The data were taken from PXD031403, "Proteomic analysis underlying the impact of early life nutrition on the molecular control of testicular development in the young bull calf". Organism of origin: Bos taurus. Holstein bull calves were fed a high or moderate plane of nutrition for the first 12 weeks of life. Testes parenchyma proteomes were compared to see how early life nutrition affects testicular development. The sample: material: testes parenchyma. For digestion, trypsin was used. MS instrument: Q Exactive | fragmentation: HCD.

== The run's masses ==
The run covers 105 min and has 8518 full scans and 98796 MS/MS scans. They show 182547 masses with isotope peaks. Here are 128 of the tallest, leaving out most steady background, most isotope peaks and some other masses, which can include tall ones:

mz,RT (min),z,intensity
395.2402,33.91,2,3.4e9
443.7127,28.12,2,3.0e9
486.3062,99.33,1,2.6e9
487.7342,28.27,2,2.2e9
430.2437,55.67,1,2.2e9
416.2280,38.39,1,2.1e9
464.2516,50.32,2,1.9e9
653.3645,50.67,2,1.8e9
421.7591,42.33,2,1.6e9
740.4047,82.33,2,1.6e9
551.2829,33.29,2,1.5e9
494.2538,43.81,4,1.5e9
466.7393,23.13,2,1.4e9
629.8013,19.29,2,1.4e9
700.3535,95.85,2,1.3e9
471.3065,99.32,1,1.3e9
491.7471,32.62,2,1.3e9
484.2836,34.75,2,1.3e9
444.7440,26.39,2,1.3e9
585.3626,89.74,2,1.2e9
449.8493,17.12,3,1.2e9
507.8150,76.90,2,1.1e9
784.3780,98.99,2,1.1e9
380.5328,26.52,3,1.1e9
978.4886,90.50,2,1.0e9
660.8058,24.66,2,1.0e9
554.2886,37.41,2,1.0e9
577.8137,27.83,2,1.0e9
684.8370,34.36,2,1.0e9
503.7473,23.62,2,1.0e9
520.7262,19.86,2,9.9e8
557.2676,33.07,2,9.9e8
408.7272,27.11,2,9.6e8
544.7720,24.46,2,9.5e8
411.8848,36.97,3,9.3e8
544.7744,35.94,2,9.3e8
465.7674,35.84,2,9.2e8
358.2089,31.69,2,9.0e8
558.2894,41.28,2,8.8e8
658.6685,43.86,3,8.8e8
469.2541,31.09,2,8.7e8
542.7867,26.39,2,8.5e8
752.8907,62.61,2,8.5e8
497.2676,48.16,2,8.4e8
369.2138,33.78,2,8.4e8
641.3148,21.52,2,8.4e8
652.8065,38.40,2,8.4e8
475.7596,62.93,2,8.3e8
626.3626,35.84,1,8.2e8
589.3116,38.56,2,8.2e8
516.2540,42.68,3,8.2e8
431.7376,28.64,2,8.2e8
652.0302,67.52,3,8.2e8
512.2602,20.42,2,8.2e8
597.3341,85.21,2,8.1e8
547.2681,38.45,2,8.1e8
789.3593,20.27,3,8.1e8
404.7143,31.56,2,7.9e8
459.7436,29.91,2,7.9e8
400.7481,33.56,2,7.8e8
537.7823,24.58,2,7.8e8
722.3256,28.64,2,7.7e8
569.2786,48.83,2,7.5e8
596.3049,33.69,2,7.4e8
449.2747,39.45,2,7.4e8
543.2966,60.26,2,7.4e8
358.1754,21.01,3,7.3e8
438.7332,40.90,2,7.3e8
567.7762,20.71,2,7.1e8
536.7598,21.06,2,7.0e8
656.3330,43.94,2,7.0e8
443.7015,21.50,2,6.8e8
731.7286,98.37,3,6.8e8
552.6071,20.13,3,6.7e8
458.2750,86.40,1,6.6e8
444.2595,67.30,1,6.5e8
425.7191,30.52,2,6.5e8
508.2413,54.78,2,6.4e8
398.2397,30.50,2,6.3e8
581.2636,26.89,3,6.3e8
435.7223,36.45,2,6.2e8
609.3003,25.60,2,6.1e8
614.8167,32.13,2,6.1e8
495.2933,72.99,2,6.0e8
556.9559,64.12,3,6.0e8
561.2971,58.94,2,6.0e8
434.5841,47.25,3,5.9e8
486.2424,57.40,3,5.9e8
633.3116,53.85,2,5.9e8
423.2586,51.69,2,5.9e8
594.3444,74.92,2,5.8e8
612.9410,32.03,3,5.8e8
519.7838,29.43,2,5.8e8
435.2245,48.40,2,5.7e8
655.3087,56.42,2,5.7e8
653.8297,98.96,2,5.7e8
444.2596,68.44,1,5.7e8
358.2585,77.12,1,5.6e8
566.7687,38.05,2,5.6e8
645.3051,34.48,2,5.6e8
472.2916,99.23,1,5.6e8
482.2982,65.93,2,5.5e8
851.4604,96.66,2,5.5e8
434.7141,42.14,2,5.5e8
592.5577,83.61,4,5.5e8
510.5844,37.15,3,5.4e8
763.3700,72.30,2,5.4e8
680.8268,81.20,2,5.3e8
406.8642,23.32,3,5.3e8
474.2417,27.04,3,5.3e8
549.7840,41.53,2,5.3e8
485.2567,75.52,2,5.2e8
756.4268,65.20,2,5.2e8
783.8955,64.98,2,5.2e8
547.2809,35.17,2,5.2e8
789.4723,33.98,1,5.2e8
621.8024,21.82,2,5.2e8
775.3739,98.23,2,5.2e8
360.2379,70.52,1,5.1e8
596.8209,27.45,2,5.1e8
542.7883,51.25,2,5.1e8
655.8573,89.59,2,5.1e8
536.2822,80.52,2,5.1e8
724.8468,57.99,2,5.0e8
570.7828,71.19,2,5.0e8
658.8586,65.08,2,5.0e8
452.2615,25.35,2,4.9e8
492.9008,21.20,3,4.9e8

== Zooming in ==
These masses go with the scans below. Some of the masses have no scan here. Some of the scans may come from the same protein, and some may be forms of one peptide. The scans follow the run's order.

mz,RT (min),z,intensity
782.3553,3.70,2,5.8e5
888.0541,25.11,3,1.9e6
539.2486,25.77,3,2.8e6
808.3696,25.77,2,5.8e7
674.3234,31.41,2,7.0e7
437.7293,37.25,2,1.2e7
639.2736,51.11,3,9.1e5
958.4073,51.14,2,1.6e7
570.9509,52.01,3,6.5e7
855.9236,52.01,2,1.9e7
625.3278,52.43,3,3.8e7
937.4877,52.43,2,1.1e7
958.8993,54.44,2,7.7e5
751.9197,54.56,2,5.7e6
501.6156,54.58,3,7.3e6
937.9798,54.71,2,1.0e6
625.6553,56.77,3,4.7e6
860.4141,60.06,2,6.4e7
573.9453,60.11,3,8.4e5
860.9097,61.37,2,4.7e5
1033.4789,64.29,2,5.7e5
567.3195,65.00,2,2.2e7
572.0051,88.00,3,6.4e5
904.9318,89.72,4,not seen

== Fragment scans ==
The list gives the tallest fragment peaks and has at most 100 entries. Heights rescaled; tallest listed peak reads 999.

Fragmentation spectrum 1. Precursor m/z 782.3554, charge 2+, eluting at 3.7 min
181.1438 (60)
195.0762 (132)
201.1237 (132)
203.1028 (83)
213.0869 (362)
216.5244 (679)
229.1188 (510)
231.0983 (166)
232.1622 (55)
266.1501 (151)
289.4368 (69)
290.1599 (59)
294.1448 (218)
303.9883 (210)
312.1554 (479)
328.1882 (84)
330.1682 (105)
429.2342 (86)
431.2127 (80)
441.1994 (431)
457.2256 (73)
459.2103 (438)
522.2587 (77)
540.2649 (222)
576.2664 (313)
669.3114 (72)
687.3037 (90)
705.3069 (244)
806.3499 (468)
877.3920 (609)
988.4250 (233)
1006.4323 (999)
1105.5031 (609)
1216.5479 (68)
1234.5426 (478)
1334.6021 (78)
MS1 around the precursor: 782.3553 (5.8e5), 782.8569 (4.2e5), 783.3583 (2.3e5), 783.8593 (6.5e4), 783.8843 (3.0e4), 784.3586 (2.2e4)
Leading candidate: ETVEVEATEGNEEK
Conf.: near certain
From: A-kinase anchoring protein 12 (AKAP12, A0A3Q1MSB2)
Marked peaks: 1006.4323 -> y9, 1105.5031 -> y10, 877.3920 -> y8, 229.1188 -> int VE, 312.1554 -> b3-H2O, 1234.5426 -> y11, 806.3499 -> y7, 459.2103 -> b4, 441.1994 -> b4-H2O, 213.0869 -> b2-H2O, 576.2664 -> y5, 705.3069 -> y6, 988.4250 -> y9-H2O, 540.2649 -> b5-H2O, 231.0983 -> b2, 201.1237 -> int TV, 330.1682 -> b3, 687.3037 -> y6-H2O, 429.2342 -> int TVEV, 328.1882 -> int VEV, 203.1028 -> a2, 431.2127 -> a4, 669.3114 -> b6-H2O, 1216.5479 -> y11-H2O

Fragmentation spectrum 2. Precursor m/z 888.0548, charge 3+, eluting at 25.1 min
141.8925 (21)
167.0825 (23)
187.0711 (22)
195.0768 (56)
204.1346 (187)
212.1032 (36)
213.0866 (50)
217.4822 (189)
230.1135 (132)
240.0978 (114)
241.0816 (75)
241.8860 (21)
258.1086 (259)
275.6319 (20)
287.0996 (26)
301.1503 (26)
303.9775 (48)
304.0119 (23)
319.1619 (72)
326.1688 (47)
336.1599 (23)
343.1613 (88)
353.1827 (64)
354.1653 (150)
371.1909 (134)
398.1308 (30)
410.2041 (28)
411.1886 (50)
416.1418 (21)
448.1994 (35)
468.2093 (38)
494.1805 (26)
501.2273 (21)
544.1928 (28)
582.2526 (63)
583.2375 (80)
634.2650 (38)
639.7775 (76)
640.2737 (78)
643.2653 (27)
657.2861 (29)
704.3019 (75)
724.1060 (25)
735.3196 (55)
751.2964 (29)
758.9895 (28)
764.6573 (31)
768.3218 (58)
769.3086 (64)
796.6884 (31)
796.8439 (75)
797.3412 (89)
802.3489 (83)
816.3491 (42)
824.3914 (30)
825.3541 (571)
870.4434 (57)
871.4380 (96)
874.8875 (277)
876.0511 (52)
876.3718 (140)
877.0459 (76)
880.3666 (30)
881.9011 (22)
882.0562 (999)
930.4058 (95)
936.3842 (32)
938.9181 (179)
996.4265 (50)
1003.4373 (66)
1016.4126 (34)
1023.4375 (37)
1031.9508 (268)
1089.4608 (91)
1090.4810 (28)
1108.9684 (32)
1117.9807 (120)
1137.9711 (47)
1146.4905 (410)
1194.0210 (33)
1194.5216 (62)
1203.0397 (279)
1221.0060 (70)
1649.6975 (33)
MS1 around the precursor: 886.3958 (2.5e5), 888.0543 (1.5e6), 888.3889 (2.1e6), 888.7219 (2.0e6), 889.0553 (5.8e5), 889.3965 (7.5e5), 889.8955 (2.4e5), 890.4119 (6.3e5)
Leading candidate: QELGGDGEQVGGQEGRESNTGEEDGK
Conf.: near certain
From: A-kinase anchoring protein 12 (AKAP12, A0A3Q1MSB2)
Marked peaks: 882.0562 -> precursor-H2O 3+, 825.3541 -> y16 2+, 1146.4905 -> y23 2+, 1203.0397 -> y24 2+, 874.8875 -> y17 2+, 1031.9508 -> y20 2+, 258.1086 -> b2, 204.1346 -> y2, 938.9181 -> y18 2+, 354.1653 -> b3-NH3, 371.1909 -> b3, 230.1135 -> a2, 1117.9807 -> y22 2+, 240.0978 -> b2-H2O, 930.4058 -> y18-NH3 2+, 1089.4608 -> y21 2+, 797.3412 -> y15 2+ isotope, 343.1613 -> int LGGD, 802.3489 -> y24 3+, 583.2375 -> b6-NH3, 640.2737 -> y12 2+ isotope, 639.7775 -> y12 2+, 704.3019 -> y13 2+, 241.0816 -> b2-NH3, 796.8439 -> y15 2+, 319.1619 -> y3, 1221.0060 -> b24-H2O 2+, 1003.4373 -> y19 2+, 769.3086 -> b8-NH3, 353.1827 -> b3-H2O, 582.2526 -> b6-H2O, 1194.5216 -> y24-NH3 2+, 735.3196 -> y7, 996.4265 -> b10-NH3, 411.1886 -> b4-NH3, 1137.9711 -> y23-NH3 2+, 816.3491 -> y16-H2O 2+, 634.2650 -> y6, 468.2093 -> b5-NH3, 1023.4375 -> y20-NH3 2+, 448.1994 -> y4, 1194.0210 -> y24-H2O 2+, 1649.6975 -> y16, 936.3842 -> y9, 1108.9684 -> y22-H2O 2+, 764.6573 -> y23 3+, 657.2861 -> b7, 410.2041 -> b4-H2O, 301.1503 -> y3-H2O, 287.0996 -> int GGDG, 187.0711 -> int GE

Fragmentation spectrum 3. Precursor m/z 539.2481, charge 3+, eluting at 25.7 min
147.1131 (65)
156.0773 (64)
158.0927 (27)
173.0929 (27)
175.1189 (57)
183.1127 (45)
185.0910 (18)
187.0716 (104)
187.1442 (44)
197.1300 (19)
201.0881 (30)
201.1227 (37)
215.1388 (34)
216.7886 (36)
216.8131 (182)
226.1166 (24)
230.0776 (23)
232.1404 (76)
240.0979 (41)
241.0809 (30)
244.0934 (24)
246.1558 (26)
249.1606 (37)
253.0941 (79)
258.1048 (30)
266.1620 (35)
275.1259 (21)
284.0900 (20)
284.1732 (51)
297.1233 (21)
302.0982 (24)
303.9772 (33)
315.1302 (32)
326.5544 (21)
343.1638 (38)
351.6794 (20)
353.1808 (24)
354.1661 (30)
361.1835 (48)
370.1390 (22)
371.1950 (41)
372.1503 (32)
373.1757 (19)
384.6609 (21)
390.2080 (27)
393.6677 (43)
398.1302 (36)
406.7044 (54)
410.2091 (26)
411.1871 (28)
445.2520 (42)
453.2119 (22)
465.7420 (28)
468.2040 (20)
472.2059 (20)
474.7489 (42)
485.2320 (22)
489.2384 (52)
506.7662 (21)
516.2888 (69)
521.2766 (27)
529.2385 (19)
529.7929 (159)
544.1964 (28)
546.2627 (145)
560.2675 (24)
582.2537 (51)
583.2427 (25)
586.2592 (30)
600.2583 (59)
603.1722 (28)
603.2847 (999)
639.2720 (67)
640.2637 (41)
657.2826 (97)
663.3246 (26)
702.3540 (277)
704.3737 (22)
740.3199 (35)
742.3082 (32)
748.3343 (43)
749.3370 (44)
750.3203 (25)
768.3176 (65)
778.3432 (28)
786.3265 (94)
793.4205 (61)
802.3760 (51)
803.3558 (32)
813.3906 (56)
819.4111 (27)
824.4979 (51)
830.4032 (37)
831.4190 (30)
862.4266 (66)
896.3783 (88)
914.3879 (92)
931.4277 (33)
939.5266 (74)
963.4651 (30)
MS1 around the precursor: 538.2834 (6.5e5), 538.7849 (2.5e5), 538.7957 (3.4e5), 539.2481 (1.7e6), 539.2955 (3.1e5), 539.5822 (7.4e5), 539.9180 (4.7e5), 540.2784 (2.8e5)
Compared with scan 2, the neutral mass is about 1046.42 Da lighter. Shared peaks include that scan's b2, b3 and b7. Shifted by that mass, divided by the ion's charge: that scan's y16 to 603.2847 (y6 here), y17 2+ to 351.6794 (y7 2+ here).
Leading candidate: QELGGDGEQVGGQEGR
Conf.: near certain
From: A-kinase anchoring protein 12 (AKAP12, A0A3Q1MSB2)
Marked peaks: 603.2847 -> y6, 702.3540 -> y7, 546.2627 -> y5, 187.0716 -> int GE, 657.2826 -> b7, 786.3265 -> b8, 914.3879 -> b9, 896.3783 -> b9-H2O, 232.1404 -> y2, 639.2720 -> b7-H2O, 768.3176 -> b8-H2O, 600.2583 -> b6, 175.1189 -> y1, 813.3906 -> y8-NH3, 406.7044 -> y8-H2O 2+, 489.2384 -> y4, 582.2537 -> b6-H2O, 361.1835 -> y3, 640.2637 -> b7-NH3, 371.1950 -> b3, 240.0979 -> b2-H2O, 343.1638 -> y7-NH3 2+, 830.4032 -> y8, 315.1302 -> int GEQ, 372.1503 -> int GGQE, 241.0809 -> b2-NH3, 258.1048 -> b2, 354.1661 -> b3-NH3, 586.2592 -> y6-NH3, 411.1871 -> b4-NH3, 158.0927 -> y1-NH3, 410.2091 -> b4-H2O, 583.2427 -> b6-NH3, 353.1808 -> b3-H2O, 302.0982 -> int DGE, 230.0776 -> int GGD, 485.2320 -> b5, 468.2040 -> b5-NH3, 351.6794 -> y7 2+, 284.0900 -> int DGE-H2O, 529.2385 -> y5-NH3

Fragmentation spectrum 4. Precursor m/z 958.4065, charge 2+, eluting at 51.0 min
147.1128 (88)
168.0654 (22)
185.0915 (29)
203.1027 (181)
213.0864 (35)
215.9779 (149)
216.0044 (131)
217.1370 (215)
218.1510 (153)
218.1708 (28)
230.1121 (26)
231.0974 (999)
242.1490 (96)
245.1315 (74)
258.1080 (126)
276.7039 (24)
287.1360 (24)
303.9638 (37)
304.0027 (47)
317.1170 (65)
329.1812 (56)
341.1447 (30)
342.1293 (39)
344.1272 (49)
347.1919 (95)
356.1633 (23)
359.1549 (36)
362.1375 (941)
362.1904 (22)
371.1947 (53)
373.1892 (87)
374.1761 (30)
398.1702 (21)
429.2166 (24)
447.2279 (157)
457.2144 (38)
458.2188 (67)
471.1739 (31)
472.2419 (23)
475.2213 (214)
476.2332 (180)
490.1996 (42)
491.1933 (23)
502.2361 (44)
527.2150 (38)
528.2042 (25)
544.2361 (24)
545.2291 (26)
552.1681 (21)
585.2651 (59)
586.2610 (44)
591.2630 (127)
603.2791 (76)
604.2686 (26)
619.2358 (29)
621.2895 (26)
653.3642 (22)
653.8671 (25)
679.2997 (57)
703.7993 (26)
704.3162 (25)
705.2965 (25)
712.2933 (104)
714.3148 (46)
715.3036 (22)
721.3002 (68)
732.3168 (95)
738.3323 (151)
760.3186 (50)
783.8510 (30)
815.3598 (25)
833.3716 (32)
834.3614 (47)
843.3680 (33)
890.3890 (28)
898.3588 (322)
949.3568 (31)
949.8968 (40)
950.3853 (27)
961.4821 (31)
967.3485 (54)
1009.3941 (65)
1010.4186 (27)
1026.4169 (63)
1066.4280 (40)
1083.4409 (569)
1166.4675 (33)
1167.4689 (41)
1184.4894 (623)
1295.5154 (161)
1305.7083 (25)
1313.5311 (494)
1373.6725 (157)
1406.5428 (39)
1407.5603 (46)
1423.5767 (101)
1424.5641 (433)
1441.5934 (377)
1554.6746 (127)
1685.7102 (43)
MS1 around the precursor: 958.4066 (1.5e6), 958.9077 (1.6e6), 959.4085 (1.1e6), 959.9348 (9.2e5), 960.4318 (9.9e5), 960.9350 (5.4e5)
Leading candidate: TEMIQETGQC[+57.0215]FDEEAK
Conf.: near certain
From: A-kinase anchoring protein 12 (AKAP12, A0A3Q1MSB2)
Marked peaks: 231.0974 -> b2, 362.1375 -> b3, 1184.4894 -> y10, 1083.4409 -> y9, 1313.5311 -> y11, 1424.5641 -> y12-NH3, 1441.5934 -> y12, 898.3588 -> y7, 217.1370 -> int MI-CO, 475.2213 -> b4, 203.1027 -> a2, 476.2332 -> y4, 1295.5154 -> y11-H2O, 447.2279 -> a4, 218.1510 -> y2, 738.3323 -> y6, 591.2630 -> y5, 1554.6746 -> y13, 258.1080 -> int QE, 712.2933 -> y12-H2O 2+, 242.1490 -> int IQ, 347.1919 -> y3, 732.3168 -> b6, 147.1128 -> y1, 373.1892 -> int MIQ, 603.2791 -> b5, 245.1315 -> int MI, 721.3002 -> y12 2+, 458.2188 -> y4-H2O, 1009.3941 -> y8-NH3, 1026.4169 -> y8, 585.2651 -> b5-H2O, 329.1812 -> y3-H2O, 371.1947 -> int IQE, 344.1272 -> b3-H2O, 834.3614 -> y14-H2O 2+, 714.3148 -> b6-H2O, 502.2361 -> int EMIQ, 586.2610 -> b5-NH3, 1685.7102 -> y14, 1167.4689 -> y10-NH3, 1066.4280 -> y9-NH3, 949.8968 -> precursor-NH3 2+, 457.2144 -> b4-H2O, 359.1549 -> int QET, 213.0864 -> b2-H2O, 843.3680 -> y14 2+, 1166.4675 -> y10-H2O, 833.3716 -> b7, 341.1447 -> int QET-H2O, 374.1761 -> int EMI, 890.3890 -> b8, 230.1121 -> int QE-CO, 815.3598 -> b7-H2O, 287.1360 -> int TGQ, 356.1633 -> int EMI-H2O, 472.2419 -> int IQET, 715.3036 -> b6-NH3

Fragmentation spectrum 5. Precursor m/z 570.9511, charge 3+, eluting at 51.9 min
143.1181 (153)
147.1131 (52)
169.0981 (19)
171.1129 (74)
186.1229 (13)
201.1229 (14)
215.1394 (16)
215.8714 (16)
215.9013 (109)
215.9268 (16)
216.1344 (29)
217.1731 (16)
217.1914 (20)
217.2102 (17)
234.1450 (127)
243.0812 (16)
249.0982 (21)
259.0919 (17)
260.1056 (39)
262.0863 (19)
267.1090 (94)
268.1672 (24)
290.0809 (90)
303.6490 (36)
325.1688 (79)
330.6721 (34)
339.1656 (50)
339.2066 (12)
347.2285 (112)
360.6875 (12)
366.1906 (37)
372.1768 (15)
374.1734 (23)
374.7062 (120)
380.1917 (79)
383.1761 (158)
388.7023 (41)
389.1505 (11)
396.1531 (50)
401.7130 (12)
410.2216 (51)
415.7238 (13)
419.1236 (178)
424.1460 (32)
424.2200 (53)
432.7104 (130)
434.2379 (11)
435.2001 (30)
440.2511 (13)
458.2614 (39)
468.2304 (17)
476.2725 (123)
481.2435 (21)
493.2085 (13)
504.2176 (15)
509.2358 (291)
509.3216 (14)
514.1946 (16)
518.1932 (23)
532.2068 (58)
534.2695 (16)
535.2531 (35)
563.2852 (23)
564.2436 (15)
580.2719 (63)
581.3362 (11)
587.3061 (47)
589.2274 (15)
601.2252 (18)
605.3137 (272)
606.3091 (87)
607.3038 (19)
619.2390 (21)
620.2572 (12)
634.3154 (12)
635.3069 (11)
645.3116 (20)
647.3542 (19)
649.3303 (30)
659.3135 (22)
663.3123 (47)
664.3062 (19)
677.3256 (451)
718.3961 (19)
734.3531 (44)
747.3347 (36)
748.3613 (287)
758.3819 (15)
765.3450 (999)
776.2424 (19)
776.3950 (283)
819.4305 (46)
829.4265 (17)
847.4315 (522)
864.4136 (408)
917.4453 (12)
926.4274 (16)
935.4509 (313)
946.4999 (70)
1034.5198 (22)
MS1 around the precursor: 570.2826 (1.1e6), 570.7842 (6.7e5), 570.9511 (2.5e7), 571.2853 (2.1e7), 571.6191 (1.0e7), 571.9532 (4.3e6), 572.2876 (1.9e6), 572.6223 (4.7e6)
Leading candidate: LEHEPAVAVC[+57.0215]EELSK
Conf.: near certain
From: A-kinase anchoring protein 12 (AKAP12, A0A3Q1MSB2)
Marked peaks: 765.3450 -> y6, 847.4315 -> b8, 677.3256 -> b6, 864.4136 -> y7, 935.4509 -> y8, 509.2358 -> b4, 776.3950 -> b7, 605.3137 -> y5, 419.1236 -> int C[+57.0215]EE, 383.1761 -> y6 2+, 143.1181 -> int AV-CO, 432.7104 -> y7 2+, 234.1450 -> y2, 476.2725 -> y4, 347.2285 -> y3, 267.1090 -> int EH, 290.0809 -> int C[+57.0215]E, 380.1917 -> b3, 171.1129 -> int AV, 946.4999 -> b9, 532.2068 -> int C[+57.0215]EEL, 424.2200 -> b8 2+, 147.1131 -> y1, 396.1531 -> int EHE, 339.1656 -> b6 2+, 587.3061 -> y5-H2O, 388.7023 -> b7 2+, 458.2614 -> y4-H2O, 260.1056 -> int VC[+57.0215], 303.6490 -> b5 2+, 747.3347 -> y6-H2O, 435.2001 -> int HEPA, 649.3303 -> a6, 216.1344 -> y2-H2O, 268.1672 -> int PAV, 518.1932 -> int VC[+57.0215]EE, 374.1734 -> y6-H2O 2+, 659.3135 -> b6-H2O, 1034.5198 -> y9, 249.0982 -> int EH-H2O, 481.2435 -> a4, 169.0981 -> int PA, 262.0863 -> int C[+57.0215]E-CO, 829.4265 -> b8-H2O, 468.2304 -> y8 2+, 259.0919 -> int EE, 215.1394 -> a2, 758.3819 -> b7-H2O, 372.1768 -> int EEL, 201.1229 -> int LS, 917.4453 -> y8-H2O, 389.1505 -> int VC[+57.0215]E

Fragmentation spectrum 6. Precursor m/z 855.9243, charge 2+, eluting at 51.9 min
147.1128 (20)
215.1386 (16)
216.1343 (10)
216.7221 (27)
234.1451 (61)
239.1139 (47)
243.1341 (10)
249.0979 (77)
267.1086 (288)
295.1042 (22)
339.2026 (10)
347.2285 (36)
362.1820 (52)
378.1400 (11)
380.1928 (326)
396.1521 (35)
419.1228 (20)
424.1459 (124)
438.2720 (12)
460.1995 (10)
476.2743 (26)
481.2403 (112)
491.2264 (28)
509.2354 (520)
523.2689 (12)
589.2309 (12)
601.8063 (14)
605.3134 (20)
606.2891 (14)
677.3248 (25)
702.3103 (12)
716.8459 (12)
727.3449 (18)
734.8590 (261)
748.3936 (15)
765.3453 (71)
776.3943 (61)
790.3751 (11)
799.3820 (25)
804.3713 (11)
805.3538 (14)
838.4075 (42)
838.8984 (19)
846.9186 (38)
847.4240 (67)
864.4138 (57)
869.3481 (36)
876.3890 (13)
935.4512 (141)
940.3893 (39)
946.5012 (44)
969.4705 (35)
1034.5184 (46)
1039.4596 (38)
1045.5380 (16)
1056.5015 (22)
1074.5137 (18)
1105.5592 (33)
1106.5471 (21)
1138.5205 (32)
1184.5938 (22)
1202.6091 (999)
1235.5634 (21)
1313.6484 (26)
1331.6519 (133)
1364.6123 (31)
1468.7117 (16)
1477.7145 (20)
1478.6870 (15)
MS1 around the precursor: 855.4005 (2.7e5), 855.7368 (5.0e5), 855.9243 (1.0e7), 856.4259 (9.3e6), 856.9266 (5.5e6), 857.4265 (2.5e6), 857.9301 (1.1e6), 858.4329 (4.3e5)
The same neutral mass as scan 5, in a different charge state and at about the same time. The peaks in common include that scan's y2, y3, y4, y5, y6, y7, y8 and y9.
Leading candidate: LEHEPAVAVC[+57.0215]EELSK
Conf.: near certain
From: A-kinase anchoring protein 12 (AKAP12, A0A3Q1MSB2)
Marked peaks: 1202.6091 -> y11, 509.2354 -> b4, 380.1928 -> b3, 267.1086 -> int EH, 734.8590 -> y13 2+, 935.4512 -> y8, 1331.6519 -> y12, 481.2403 -> a4, 249.0979 -> int EH-H2O, 765.3453 -> y6, 847.4240 -> b8, 776.3943 -> b7, 234.1451 -> y2, 864.4138 -> y7, 362.1820 -> b3-H2O, 239.1139 -> int EH-CO, 1034.5184 -> y9, 946.5012 -> b9, 846.9186 -> precursor-H2O 2+, 347.2285 -> y3, 396.1521 -> int EHE, 1105.5592 -> y10, 1364.6123 -> b12, 491.2264 -> b4-H2O, 476.2743 -> y4, 1313.6484 -> y12-H2O, 677.3248 -> b6, 799.3820 -> y14 2+, 1184.5938 -> y11-H2O, 1235.5634 -> b11, 419.1228 -> int C[+57.0215]EE, 605.3134 -> y5, 147.1128 -> y1, 1468.7117 -> y13, 215.1386 -> a2, 606.2891 -> b5, 601.8063 -> y11 2+, 438.2720 -> int PAVAV, 790.3751 -> y14-H2O 2+, 378.1400 -> int EHE-H2O, 216.1343 -> y2-H2O, 243.1341 -> b2, 339.2026 -> int PAVA

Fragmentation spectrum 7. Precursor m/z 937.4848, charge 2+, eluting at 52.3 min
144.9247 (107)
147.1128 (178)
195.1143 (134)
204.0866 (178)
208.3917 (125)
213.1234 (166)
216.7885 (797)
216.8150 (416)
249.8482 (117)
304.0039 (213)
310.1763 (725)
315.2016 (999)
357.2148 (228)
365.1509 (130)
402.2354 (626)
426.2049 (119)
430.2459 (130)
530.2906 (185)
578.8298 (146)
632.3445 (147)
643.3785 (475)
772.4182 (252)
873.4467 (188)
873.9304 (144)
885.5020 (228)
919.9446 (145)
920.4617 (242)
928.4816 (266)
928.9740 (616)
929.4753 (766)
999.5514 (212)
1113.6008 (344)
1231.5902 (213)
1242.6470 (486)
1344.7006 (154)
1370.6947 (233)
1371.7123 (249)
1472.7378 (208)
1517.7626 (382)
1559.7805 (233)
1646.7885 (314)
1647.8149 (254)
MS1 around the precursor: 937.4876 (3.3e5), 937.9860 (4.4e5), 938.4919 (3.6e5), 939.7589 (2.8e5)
Leading candidate: KVEFQENNIELQSPAK
Conf.: near certain
From: A-kinase anchoring protein 12 (AKAP12, A0A3Q1MSB2)
Marked peaks: 315.2016 -> y3, 929.4753 -> precursor-NH3 2+ isotope, 402.2354 -> y4, 928.9740 -> precursor-NH3 2+, 1242.6470 -> y11, 643.3785 -> y6, 1517.7626 -> y13, 1113.6008 -> y10, 1646.7885 -> y14, 928.4816 -> precursor-H2O 2+, 772.4182 -> y7, 1559.7805 -> b13, 1370.6947 -> y12, 885.5020 -> y8, 357.2148 -> b3, 1231.5902 -> b10, 999.5514 -> y9, 1472.7378 -> b12, 873.4467 -> y15 2+, 530.2906 -> y5, 147.1128 -> y1, 1344.7006 -> b11, 632.3445 -> b5

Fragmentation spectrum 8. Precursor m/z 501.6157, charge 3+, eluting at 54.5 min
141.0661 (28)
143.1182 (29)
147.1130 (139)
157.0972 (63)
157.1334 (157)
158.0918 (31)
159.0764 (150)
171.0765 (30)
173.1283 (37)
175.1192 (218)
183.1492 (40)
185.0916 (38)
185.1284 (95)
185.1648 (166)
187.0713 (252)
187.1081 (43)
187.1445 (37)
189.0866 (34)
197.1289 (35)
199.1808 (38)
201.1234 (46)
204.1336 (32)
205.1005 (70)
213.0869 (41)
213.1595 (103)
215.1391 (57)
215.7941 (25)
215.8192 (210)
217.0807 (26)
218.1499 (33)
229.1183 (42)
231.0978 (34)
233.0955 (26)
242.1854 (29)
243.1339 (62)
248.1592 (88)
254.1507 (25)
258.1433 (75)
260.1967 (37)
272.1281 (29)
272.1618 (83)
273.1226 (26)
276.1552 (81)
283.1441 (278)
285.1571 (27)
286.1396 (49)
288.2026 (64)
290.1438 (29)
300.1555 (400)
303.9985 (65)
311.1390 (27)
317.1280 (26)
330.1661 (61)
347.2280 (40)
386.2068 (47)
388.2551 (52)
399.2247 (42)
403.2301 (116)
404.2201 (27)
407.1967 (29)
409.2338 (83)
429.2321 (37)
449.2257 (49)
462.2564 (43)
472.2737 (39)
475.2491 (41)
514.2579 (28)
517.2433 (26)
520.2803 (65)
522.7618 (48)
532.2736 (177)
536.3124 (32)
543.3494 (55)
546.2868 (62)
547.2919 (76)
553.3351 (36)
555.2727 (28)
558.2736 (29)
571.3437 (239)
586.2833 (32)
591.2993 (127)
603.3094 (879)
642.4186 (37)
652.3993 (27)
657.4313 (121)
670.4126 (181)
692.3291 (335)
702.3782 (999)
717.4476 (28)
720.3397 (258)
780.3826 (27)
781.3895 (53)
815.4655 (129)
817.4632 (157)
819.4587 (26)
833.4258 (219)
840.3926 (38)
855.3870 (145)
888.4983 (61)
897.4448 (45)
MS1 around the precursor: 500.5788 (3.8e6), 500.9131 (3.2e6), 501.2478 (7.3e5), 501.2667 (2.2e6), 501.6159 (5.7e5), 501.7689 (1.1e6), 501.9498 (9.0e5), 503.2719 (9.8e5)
Leading candidate: KITEVVLEEDVTK
Conf.: near certain
From: A-kinase anchoring protein 12 (AKAP12, A0A3Q1MSB2)
Marked peaks: 720.3397 -> y6, 571.3437 -> b5, 833.4258 -> y7, 670.4126 -> b6, 147.1130 -> y1, 591.2993 -> y5, 248.1592 -> y2, 543.3494 -> a5, 462.2564 -> y4, 347.2280 -> y3, 472.2737 -> b4, 642.4186 -> a6, 553.3351 -> b5-H2O, 242.1854 -> b2, 652.3993 -> b6-H2O
Further peaks fit a co-eluting peptide: DAIVAELDR, 2+, precursor 501.27. Ions: 175.1192 -> y1, 187.0713 -> b2, 290.1438 -> y2, 300.1555 -> b3, 399.2247 -> b4, 403.2301 -> y3, 532.2736 -> y4, 603.3094 -> y5, 702.3782 -> y6, 815.4655 -> y7

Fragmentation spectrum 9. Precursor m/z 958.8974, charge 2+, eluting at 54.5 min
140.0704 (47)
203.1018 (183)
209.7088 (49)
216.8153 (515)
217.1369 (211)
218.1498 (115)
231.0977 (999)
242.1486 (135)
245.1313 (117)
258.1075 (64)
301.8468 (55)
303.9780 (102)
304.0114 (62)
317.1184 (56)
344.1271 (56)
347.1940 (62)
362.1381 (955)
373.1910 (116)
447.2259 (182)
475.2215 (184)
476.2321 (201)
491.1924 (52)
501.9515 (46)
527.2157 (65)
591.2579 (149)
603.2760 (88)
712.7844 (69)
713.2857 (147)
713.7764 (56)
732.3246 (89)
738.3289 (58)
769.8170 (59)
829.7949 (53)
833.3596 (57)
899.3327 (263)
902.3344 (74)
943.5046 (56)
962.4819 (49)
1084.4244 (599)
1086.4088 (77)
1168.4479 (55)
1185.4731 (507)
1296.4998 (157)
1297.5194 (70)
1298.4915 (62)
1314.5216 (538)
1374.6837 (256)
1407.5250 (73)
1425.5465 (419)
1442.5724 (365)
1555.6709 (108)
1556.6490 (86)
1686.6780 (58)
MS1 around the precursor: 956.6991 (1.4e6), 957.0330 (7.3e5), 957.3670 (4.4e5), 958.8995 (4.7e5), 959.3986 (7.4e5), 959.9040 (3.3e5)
Compared with scan 4, the neutral mass is about 0.98 Da heavier. Recurring here: that scan's b5, b6, b7, y2, y3, y4, y5 and y6. Shifted by that mass: scan 4's y9 to 1084.4244, y10 to 1185.4731, y11 to 1314.5216, y12 to 1442.5724, y13 to 1555.6709.
Leading candidate: TEMIQETGQ[+0.9840]C[+57.0215]FDEEAK
Conf.: very likely
From: A-kinase anchoring protein 12 (AKAP12, A0A3Q1MSB2)
Marked peaks: 231.0977 -> b2, 362.1381 -> b3, 1084.4244 -> y9, 1314.5216 -> y11, 1185.4731 -> y10, 1425.5465 -> y12-NH3, 1442.5724 -> y12, 217.1369 -> int MI-CO, 476.2321 -> y4, 475.2215 -> b4, 203.1018 -> a2, 447.2259 -> a4, 1296.4998 -> y11-H2O, 591.2579 -> y5, 713.2857 -> y12-NH3 2+, 242.1486 -> int IQ, 245.1313 -> int MI, 373.1910 -> int MIQ, 218.1498 -> y2, 1555.6709 -> y13, 732.3246 -> b6, 603.2760 -> b5, 712.7844 -> y12-H2O 2+, 258.1075 -> int QE, 347.1940 -> y3, 769.8170 -> y13-NH3 2+, 738.3289 -> y6, 1686.6780 -> y14, 833.3596 -> b7, 344.1271 -> b3-H2O, 1168.4479 -> y10-NH3

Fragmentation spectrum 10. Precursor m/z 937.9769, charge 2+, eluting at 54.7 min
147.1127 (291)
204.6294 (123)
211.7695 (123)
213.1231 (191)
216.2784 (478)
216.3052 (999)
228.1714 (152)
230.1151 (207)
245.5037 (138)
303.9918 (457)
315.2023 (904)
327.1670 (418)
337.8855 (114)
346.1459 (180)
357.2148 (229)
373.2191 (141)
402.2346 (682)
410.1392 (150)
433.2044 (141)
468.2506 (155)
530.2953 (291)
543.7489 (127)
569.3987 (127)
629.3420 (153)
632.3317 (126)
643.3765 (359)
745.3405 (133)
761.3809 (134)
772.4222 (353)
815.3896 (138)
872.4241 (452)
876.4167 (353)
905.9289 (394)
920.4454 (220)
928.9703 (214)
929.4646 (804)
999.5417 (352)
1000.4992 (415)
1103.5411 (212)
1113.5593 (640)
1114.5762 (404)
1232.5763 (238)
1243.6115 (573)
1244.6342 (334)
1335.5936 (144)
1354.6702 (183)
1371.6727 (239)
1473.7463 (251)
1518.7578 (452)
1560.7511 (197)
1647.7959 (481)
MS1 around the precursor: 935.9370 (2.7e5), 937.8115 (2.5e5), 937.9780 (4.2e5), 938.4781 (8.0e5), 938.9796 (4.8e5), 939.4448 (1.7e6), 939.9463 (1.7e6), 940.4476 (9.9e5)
Against scan 7, the neutral mass is about 0.98 Da heavier. Recurring here: that scan's b5, y1, y3, y4, y5, y6, y7 and y9. Moved by the same mass: that scan's b10 to 1232.5763, b12 to 1473.7463, b13 to 1560.7511, y10 to 1114.5762, y11 to 1243.6115.
Leading candidate: KVEFQEN[+0.9840]NIELQSPAK
Conf.: near certain
From: A-kinase anchoring protein 12 (AKAP12, A0A3Q1MSB2)
Marked peaks: 315.2023 -> y3, 929.4646 -> precursor-NH3 2+, 402.2346 -> y4, 1243.6115 -> y11, 1647.7959 -> y14, 1518.7578 -> y13, 1114.5762 -> y10, 643.3765 -> y6, 772.4222 -> y7, 876.4167 -> b7, 999.5417 -> y9, 147.1127 -> y1, 530.2953 -> y5, 1473.7463 -> b12, 1371.6727 -> y12, 1232.5763 -> b10, 357.2148 -> b3, 928.9703 -> precursor-H2O 2+, 1103.5411 -> b9, 1560.7511 -> b13, 1354.6702 -> y12-NH3, 228.1714 -> b2, 815.3896 -> y14-H2O 2+, 761.3809 -> b6, 543.7489 -> b9-NH3 2+, 632.3317 -> b5

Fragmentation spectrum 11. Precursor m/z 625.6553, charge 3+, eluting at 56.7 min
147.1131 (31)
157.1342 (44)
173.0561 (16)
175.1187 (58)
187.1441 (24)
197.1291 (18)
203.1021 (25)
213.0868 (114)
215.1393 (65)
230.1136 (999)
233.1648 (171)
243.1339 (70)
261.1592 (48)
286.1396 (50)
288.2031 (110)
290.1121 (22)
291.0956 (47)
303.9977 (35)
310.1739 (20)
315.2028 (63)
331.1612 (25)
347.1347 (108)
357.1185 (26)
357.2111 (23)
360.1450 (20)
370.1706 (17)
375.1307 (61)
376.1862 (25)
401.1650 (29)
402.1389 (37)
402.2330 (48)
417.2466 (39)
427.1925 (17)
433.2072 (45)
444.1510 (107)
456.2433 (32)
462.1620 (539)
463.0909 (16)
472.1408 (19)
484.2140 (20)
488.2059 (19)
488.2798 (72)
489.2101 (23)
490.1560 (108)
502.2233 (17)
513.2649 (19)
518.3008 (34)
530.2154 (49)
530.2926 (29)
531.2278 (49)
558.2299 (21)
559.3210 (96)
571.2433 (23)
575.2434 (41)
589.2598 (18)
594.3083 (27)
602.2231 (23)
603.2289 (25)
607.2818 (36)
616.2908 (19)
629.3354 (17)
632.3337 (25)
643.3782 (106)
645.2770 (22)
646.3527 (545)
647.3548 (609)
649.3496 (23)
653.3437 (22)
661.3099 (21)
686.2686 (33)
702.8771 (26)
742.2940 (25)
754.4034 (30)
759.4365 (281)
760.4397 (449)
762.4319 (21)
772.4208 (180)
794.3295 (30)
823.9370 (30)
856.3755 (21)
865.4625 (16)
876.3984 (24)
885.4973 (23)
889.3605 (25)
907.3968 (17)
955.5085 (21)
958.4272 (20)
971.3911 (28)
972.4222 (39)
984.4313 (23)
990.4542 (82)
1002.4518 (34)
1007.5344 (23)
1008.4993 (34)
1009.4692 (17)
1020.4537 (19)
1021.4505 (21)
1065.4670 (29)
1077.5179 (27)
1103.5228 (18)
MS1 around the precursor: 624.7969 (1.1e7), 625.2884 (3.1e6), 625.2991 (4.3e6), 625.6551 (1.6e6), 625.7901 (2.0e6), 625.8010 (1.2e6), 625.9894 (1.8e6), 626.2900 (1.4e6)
Same neutral mass as scan 10, in a different charge state, but 2 min later. The peaks in common include that scan's b7, b9, y1, y3, y4, y5, y6 and y7.
Leading candidate: KVEFQEN[+0.9840]NIELQSPAK
Conf.: toss-up
Close rivals: KVEFQENN[+0.9840]IELQSPAK (long shot); KVEFQ[+0.9840]ENNIELQSPAK (long shot)
The fragments leave the site open.
From: A-kinase anchoring protein 12 (AKAP12, A0A3Q1MSB2)
Marked peaks (best match): 772.4208 -> y7, 643.3782 -> y6, 990.4542 -> b8, 315.2028 -> y3, 402.2330 -> y4, 147.1131 -> y1, 754.4034 -> y7-H2O, 530.2926 -> y5, 632.3337 -> b5, 876.3984 -> b7, 357.2111 -> b3, 885.4973 -> y8, 513.2649 -> y5-NH3, 1103.5228 -> b9

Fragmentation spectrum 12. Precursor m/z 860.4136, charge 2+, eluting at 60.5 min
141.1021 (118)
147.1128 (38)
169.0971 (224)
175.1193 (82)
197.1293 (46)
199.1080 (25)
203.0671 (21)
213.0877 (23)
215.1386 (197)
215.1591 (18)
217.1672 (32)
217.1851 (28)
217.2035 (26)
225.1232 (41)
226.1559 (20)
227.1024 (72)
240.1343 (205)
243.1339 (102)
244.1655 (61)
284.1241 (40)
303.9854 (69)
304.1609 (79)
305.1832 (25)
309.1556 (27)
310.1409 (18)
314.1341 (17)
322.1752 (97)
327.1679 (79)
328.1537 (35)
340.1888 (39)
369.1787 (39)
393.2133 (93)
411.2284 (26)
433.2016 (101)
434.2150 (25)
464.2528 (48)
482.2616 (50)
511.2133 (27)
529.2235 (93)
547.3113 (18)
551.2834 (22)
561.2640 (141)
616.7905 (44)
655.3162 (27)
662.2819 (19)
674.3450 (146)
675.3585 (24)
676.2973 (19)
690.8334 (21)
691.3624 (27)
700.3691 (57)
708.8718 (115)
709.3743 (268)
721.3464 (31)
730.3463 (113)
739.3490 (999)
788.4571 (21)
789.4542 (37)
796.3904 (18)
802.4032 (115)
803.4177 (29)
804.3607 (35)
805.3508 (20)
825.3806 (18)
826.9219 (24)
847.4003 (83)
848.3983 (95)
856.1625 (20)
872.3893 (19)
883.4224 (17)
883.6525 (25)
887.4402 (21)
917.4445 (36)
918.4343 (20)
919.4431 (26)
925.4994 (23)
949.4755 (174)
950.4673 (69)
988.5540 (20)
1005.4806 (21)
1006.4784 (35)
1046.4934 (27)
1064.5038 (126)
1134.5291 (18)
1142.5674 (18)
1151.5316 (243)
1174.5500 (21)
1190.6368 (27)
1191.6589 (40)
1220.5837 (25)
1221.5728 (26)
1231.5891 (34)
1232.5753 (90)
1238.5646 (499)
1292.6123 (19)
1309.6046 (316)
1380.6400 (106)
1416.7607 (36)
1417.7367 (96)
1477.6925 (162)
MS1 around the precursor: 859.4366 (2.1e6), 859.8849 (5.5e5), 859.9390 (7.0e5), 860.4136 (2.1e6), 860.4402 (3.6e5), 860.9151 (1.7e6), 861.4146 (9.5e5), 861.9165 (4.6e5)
Leading candidate: ELPAASSDFQLQEER
Conf.: near certain
From: A-kinase anchoring protein 12 (AKAP12, A0A3Q1MSB2)
Marked peaks: 739.3490 -> y13 2+, 1238.5646 -> y10, 1309.6046 -> y11, 1151.5316 -> y9, 169.0971 -> int PA, 240.1343 -> int PAA, 215.1386 -> a2, 949.4755 -> y7, 1477.6925 -> y13, 674.3450 -> y5, 561.2640 -> y4, 1064.5038 -> y8, 141.1021 -> int PA-CO, 802.4032 -> y6, 730.3463 -> y13-H2O 2+, 1380.6400 -> y12, 243.1339 -> b2, 433.2016 -> y3, 322.1752 -> b3-H2O, 393.2133 -> b4-H2O, 529.2235 -> int PAASSD, 175.1193 -> y1, 304.1609 -> y2, 327.1679 -> int PAAS, 482.2616 -> b5, 464.2528 -> b5-H2O, 225.1232 -> b2-H2O, 340.1888 -> b3, 1046.4934 -> b10, 655.3162 -> y11 2+, 411.2284 -> b4, 551.2834 -> b6-H2O, 203.0671 -> int SD, 690.8334 -> y12 2+, 918.4343 -> b9

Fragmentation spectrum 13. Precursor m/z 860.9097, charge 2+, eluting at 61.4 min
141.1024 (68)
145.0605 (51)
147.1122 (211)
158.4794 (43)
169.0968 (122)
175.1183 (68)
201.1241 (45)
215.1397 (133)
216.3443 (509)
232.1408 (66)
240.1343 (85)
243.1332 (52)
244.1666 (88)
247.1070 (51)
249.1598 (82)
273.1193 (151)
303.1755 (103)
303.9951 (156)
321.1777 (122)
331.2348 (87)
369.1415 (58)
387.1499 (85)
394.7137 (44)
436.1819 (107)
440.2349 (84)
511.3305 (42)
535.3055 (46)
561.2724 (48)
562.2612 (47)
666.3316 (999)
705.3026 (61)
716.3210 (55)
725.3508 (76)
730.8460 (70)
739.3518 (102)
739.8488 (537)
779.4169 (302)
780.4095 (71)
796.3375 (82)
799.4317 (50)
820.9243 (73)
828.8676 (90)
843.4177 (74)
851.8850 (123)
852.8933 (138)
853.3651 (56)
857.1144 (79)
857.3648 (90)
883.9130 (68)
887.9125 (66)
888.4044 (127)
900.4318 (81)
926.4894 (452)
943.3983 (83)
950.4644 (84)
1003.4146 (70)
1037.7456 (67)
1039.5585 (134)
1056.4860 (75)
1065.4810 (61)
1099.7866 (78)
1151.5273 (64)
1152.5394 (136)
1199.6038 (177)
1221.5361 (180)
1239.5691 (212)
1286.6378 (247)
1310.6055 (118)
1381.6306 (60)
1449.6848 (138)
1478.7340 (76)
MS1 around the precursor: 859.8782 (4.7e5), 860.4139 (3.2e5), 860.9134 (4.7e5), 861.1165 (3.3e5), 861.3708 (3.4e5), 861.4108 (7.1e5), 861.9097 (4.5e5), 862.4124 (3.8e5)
Relative to scan 12, the neutral mass is about 0.99 Da heavier. The peaks in common include that scan's b2, y1 and y4. Shifted by that mass: that scan's y7 to 950.4644, y8 to 1065.4810, y9 to 1152.5394, y10 to 1239.5691, y11 to 1310.6055.
Leading candidate: ELPAASSDFQ[+0.9840]LQEER
Conf.: toss-up
Close rivals: ELPAASSDFQLQ[+0.9840]EER (long shot)
The fragments leave the site open.
From: A-kinase anchoring protein 12 (AKAP12, A0A3Q1MSB2)
Marked peaks (best match): 739.8488 -> y13 2+, 1239.5691 -> y10, 1221.5361 -> y10-H2O, 1152.5394 -> y9, 215.1397 -> a2, 851.8850 -> precursor-H2O 2+, 1310.6055 -> y11, 240.1343 -> int PAA, 950.4644 -> y7, 900.4318 -> b9-H2O, 730.8460 -> y13-H2O 2+, 175.1183 -> y1, 1065.4810 -> y8, 1381.6306 -> y12, 243.1332 -> b2, 561.2724 -> y4

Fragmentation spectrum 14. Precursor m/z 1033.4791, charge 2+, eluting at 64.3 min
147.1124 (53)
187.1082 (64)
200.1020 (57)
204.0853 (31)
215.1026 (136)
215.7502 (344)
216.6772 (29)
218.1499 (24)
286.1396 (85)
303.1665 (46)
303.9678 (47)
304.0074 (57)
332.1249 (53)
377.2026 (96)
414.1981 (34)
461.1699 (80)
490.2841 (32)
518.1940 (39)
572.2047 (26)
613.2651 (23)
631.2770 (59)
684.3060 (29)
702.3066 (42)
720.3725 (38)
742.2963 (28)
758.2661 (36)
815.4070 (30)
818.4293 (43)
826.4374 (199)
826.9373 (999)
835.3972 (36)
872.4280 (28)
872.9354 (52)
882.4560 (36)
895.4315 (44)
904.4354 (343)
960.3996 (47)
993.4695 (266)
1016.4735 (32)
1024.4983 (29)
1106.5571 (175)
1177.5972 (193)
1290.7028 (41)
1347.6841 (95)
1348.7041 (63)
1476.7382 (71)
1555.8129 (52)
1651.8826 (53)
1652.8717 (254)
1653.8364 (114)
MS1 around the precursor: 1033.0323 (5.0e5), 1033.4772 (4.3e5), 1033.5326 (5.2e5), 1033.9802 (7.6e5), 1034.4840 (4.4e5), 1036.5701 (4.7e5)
Leading candidate: EEPSM[+15.9949]EGLALSADTEITEK
Conf.: near certain
From: A-kinase anchoring protein 12 (AKAP12, A0A3Q1MSB2)
Marked peaks: 904.4354 -> y17 2+, 993.4695 -> y9, 1177.5972 -> y11, 1106.5571 -> y10, 377.2026 -> y3, 1347.6841 -> y13, 461.1699 -> int EPSM[+15.9949], 1476.7382 -> y14, 631.2770 -> int PSM[+15.9949]EGL, 147.1124 -> y1, 332.1249 -> int PSM[+15.9949], 872.9354 -> y17-CH4SO 2+ isotope, 960.3996 -> b9, 895.4315 -> y17-H2O 2+, 1290.7028 -> y12, 518.1940 -> int PSM[+15.9949]EG, 720.3725 -> y6, 835.3972 -> y7, 758.2661 -> b7-H2O, 490.2841 -> y4, 872.4280 -> y17-CH4SO 2+, 572.2047 -> b5-H2O

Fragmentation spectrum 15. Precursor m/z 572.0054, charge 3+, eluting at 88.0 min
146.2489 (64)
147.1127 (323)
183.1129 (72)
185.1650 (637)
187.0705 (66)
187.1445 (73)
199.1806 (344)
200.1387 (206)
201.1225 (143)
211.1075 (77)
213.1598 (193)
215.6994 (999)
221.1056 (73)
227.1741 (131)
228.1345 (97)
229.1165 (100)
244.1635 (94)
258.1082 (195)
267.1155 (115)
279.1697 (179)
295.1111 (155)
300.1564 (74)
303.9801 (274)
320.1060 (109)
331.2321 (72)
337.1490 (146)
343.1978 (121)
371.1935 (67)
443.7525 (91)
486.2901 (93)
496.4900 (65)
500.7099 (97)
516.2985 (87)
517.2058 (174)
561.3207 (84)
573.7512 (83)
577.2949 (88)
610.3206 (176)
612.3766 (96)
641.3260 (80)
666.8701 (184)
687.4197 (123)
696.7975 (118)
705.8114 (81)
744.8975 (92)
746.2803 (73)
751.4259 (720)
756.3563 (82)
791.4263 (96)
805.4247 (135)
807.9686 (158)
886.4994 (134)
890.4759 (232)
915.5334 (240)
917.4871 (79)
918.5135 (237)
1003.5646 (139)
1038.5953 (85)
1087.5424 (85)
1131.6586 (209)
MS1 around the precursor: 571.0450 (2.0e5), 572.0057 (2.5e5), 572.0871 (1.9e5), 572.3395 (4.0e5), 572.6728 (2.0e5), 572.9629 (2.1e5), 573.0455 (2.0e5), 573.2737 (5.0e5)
Leading candidate: VLGEAIKIVETTEALK
Conf.: near certain
From: A-kinase anchoring protein 12 (AKAP12, A0A3Q1MSB2)
Marked peaks: 751.4259 -> y14 2+, 185.1650 -> a2, 147.1127 -> y1, 890.4759 -> y8, 1131.6586 -> y10, 258.1082 -> int GEA, 213.1598 -> b2, 807.9686 -> y15 2+, 1003.5646 -> y9, 561.3207 -> y5, 300.1564 -> int LGE, 331.2321 -> y3, 371.1935 -> int LGEA

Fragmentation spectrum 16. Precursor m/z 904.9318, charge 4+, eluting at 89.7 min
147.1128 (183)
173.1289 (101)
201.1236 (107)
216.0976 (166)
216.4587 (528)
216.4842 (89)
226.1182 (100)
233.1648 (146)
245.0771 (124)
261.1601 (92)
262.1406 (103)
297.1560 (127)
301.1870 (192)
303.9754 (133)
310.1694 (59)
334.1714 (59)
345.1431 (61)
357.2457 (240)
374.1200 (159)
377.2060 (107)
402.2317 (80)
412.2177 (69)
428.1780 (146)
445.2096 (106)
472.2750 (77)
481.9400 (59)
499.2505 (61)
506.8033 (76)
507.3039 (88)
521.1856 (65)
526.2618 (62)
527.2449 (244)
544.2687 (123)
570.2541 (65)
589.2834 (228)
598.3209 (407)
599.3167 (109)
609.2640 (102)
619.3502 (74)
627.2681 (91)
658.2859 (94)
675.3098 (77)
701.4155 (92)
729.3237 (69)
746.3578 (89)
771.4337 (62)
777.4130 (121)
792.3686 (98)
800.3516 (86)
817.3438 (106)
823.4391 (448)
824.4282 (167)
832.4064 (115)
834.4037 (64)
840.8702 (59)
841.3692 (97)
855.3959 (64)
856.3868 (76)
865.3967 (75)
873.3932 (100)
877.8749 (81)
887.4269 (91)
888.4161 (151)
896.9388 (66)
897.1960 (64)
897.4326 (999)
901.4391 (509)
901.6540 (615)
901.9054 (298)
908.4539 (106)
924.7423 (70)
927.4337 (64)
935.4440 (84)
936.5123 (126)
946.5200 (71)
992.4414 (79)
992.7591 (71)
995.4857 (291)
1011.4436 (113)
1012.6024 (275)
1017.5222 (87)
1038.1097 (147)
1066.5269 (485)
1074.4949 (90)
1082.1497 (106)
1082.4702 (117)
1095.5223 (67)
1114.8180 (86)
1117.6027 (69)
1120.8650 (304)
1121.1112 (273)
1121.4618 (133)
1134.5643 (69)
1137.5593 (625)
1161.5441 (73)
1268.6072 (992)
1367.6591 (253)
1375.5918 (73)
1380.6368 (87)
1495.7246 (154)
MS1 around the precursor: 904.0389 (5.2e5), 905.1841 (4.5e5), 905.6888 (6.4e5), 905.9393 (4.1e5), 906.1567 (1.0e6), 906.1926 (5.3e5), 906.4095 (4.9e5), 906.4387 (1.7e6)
Leading candidate: DEEFPAQPGEEDVASTGTESQAESIPTIVSITPGK
Conf.: very likely
From: A-kinase anchoring protein 12 (AKAP12, A0A3Q1MSB2)
Marked peaks: 1012.6024 -> y10, 301.1870 -> y3, 147.1128 -> y1, 374.1200 -> b3, 245.0771 -> b2, 817.3438 -> b7, 701.4155 -> y7, 507.3039 -> y10 2+ isotope, 402.2317 -> y4, 506.8033 -> y10 2+, 521.1856 -> b4

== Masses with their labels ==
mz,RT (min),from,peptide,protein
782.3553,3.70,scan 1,ETVEVEATEGNEEK,AKAP12
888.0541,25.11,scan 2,QELGGDGEQVGGQEGRESNTGEEDGK,AKAP12
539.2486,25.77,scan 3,QELGGDGEQVGGQEGR,AKAP12
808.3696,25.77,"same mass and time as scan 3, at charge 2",QELGGDGEQVGGQEGR,AKAP12
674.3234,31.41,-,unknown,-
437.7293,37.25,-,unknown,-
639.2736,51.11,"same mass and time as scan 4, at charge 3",TEMIQETGQC[+57.0215]FDEEAK,AKAP12
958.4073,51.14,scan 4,TEMIQETGQC[+57.0215]FDEEAK,AKAP12
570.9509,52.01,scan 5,LEHEPAVAVC[+57.0215]EELSK,AKAP12
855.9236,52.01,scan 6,LEHEPAVAVC[+57.0215]EELSK,AKAP12
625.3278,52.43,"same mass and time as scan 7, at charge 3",KVEFQENNIELQSPAK,AKAP12
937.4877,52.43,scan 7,KVEFQENNIELQSPAK,AKAP12
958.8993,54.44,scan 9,TEMIQETGQ[+0.9840]C[+57.0215]FDEEAK,AKAP12
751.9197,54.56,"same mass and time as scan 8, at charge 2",KITEVVLEEDVTK,AKAP12
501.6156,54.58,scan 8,KITEVVLEEDVTK,AKAP12
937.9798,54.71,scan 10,KVEFQEN[+0.9840]NIELQSPAK,AKAP12
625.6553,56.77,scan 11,KVEFQEN[+0.9840]NIELQSPAK (site uncertain),AKAP12
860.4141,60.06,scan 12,ELPAASSDFQLQEER,AKAP12
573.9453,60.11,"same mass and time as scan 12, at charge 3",ELPAASSDFQLQEER,AKAP12
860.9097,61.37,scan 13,ELPAASSDFQ[+0.9840]LQEER (site uncertain),AKAP12
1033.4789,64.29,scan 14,EEPSM[+15.9949]EGLALSADTEITEK,AKAP12
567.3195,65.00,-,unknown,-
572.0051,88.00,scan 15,VLGEAIKIVETTEALK,AKAP12
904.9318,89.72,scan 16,DEEFPAQPGEEDVASTGTESQAESIPTIVSITPGK,AKAP12

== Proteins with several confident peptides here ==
- Scans 1, 2, 3, 4, 5, 6, 7, 8, 9, 10, 11, 12, 13, 14, 15 and 16: 11 peptides of A-kinase anchoring protein 12 (AKAP12, A0A3Q1MSB2). These scans cover residues 1185-1199, 1226-1289, 1306-1334, 1391-1406, 1422-1456 and 1472-1497 of its 1740 residues.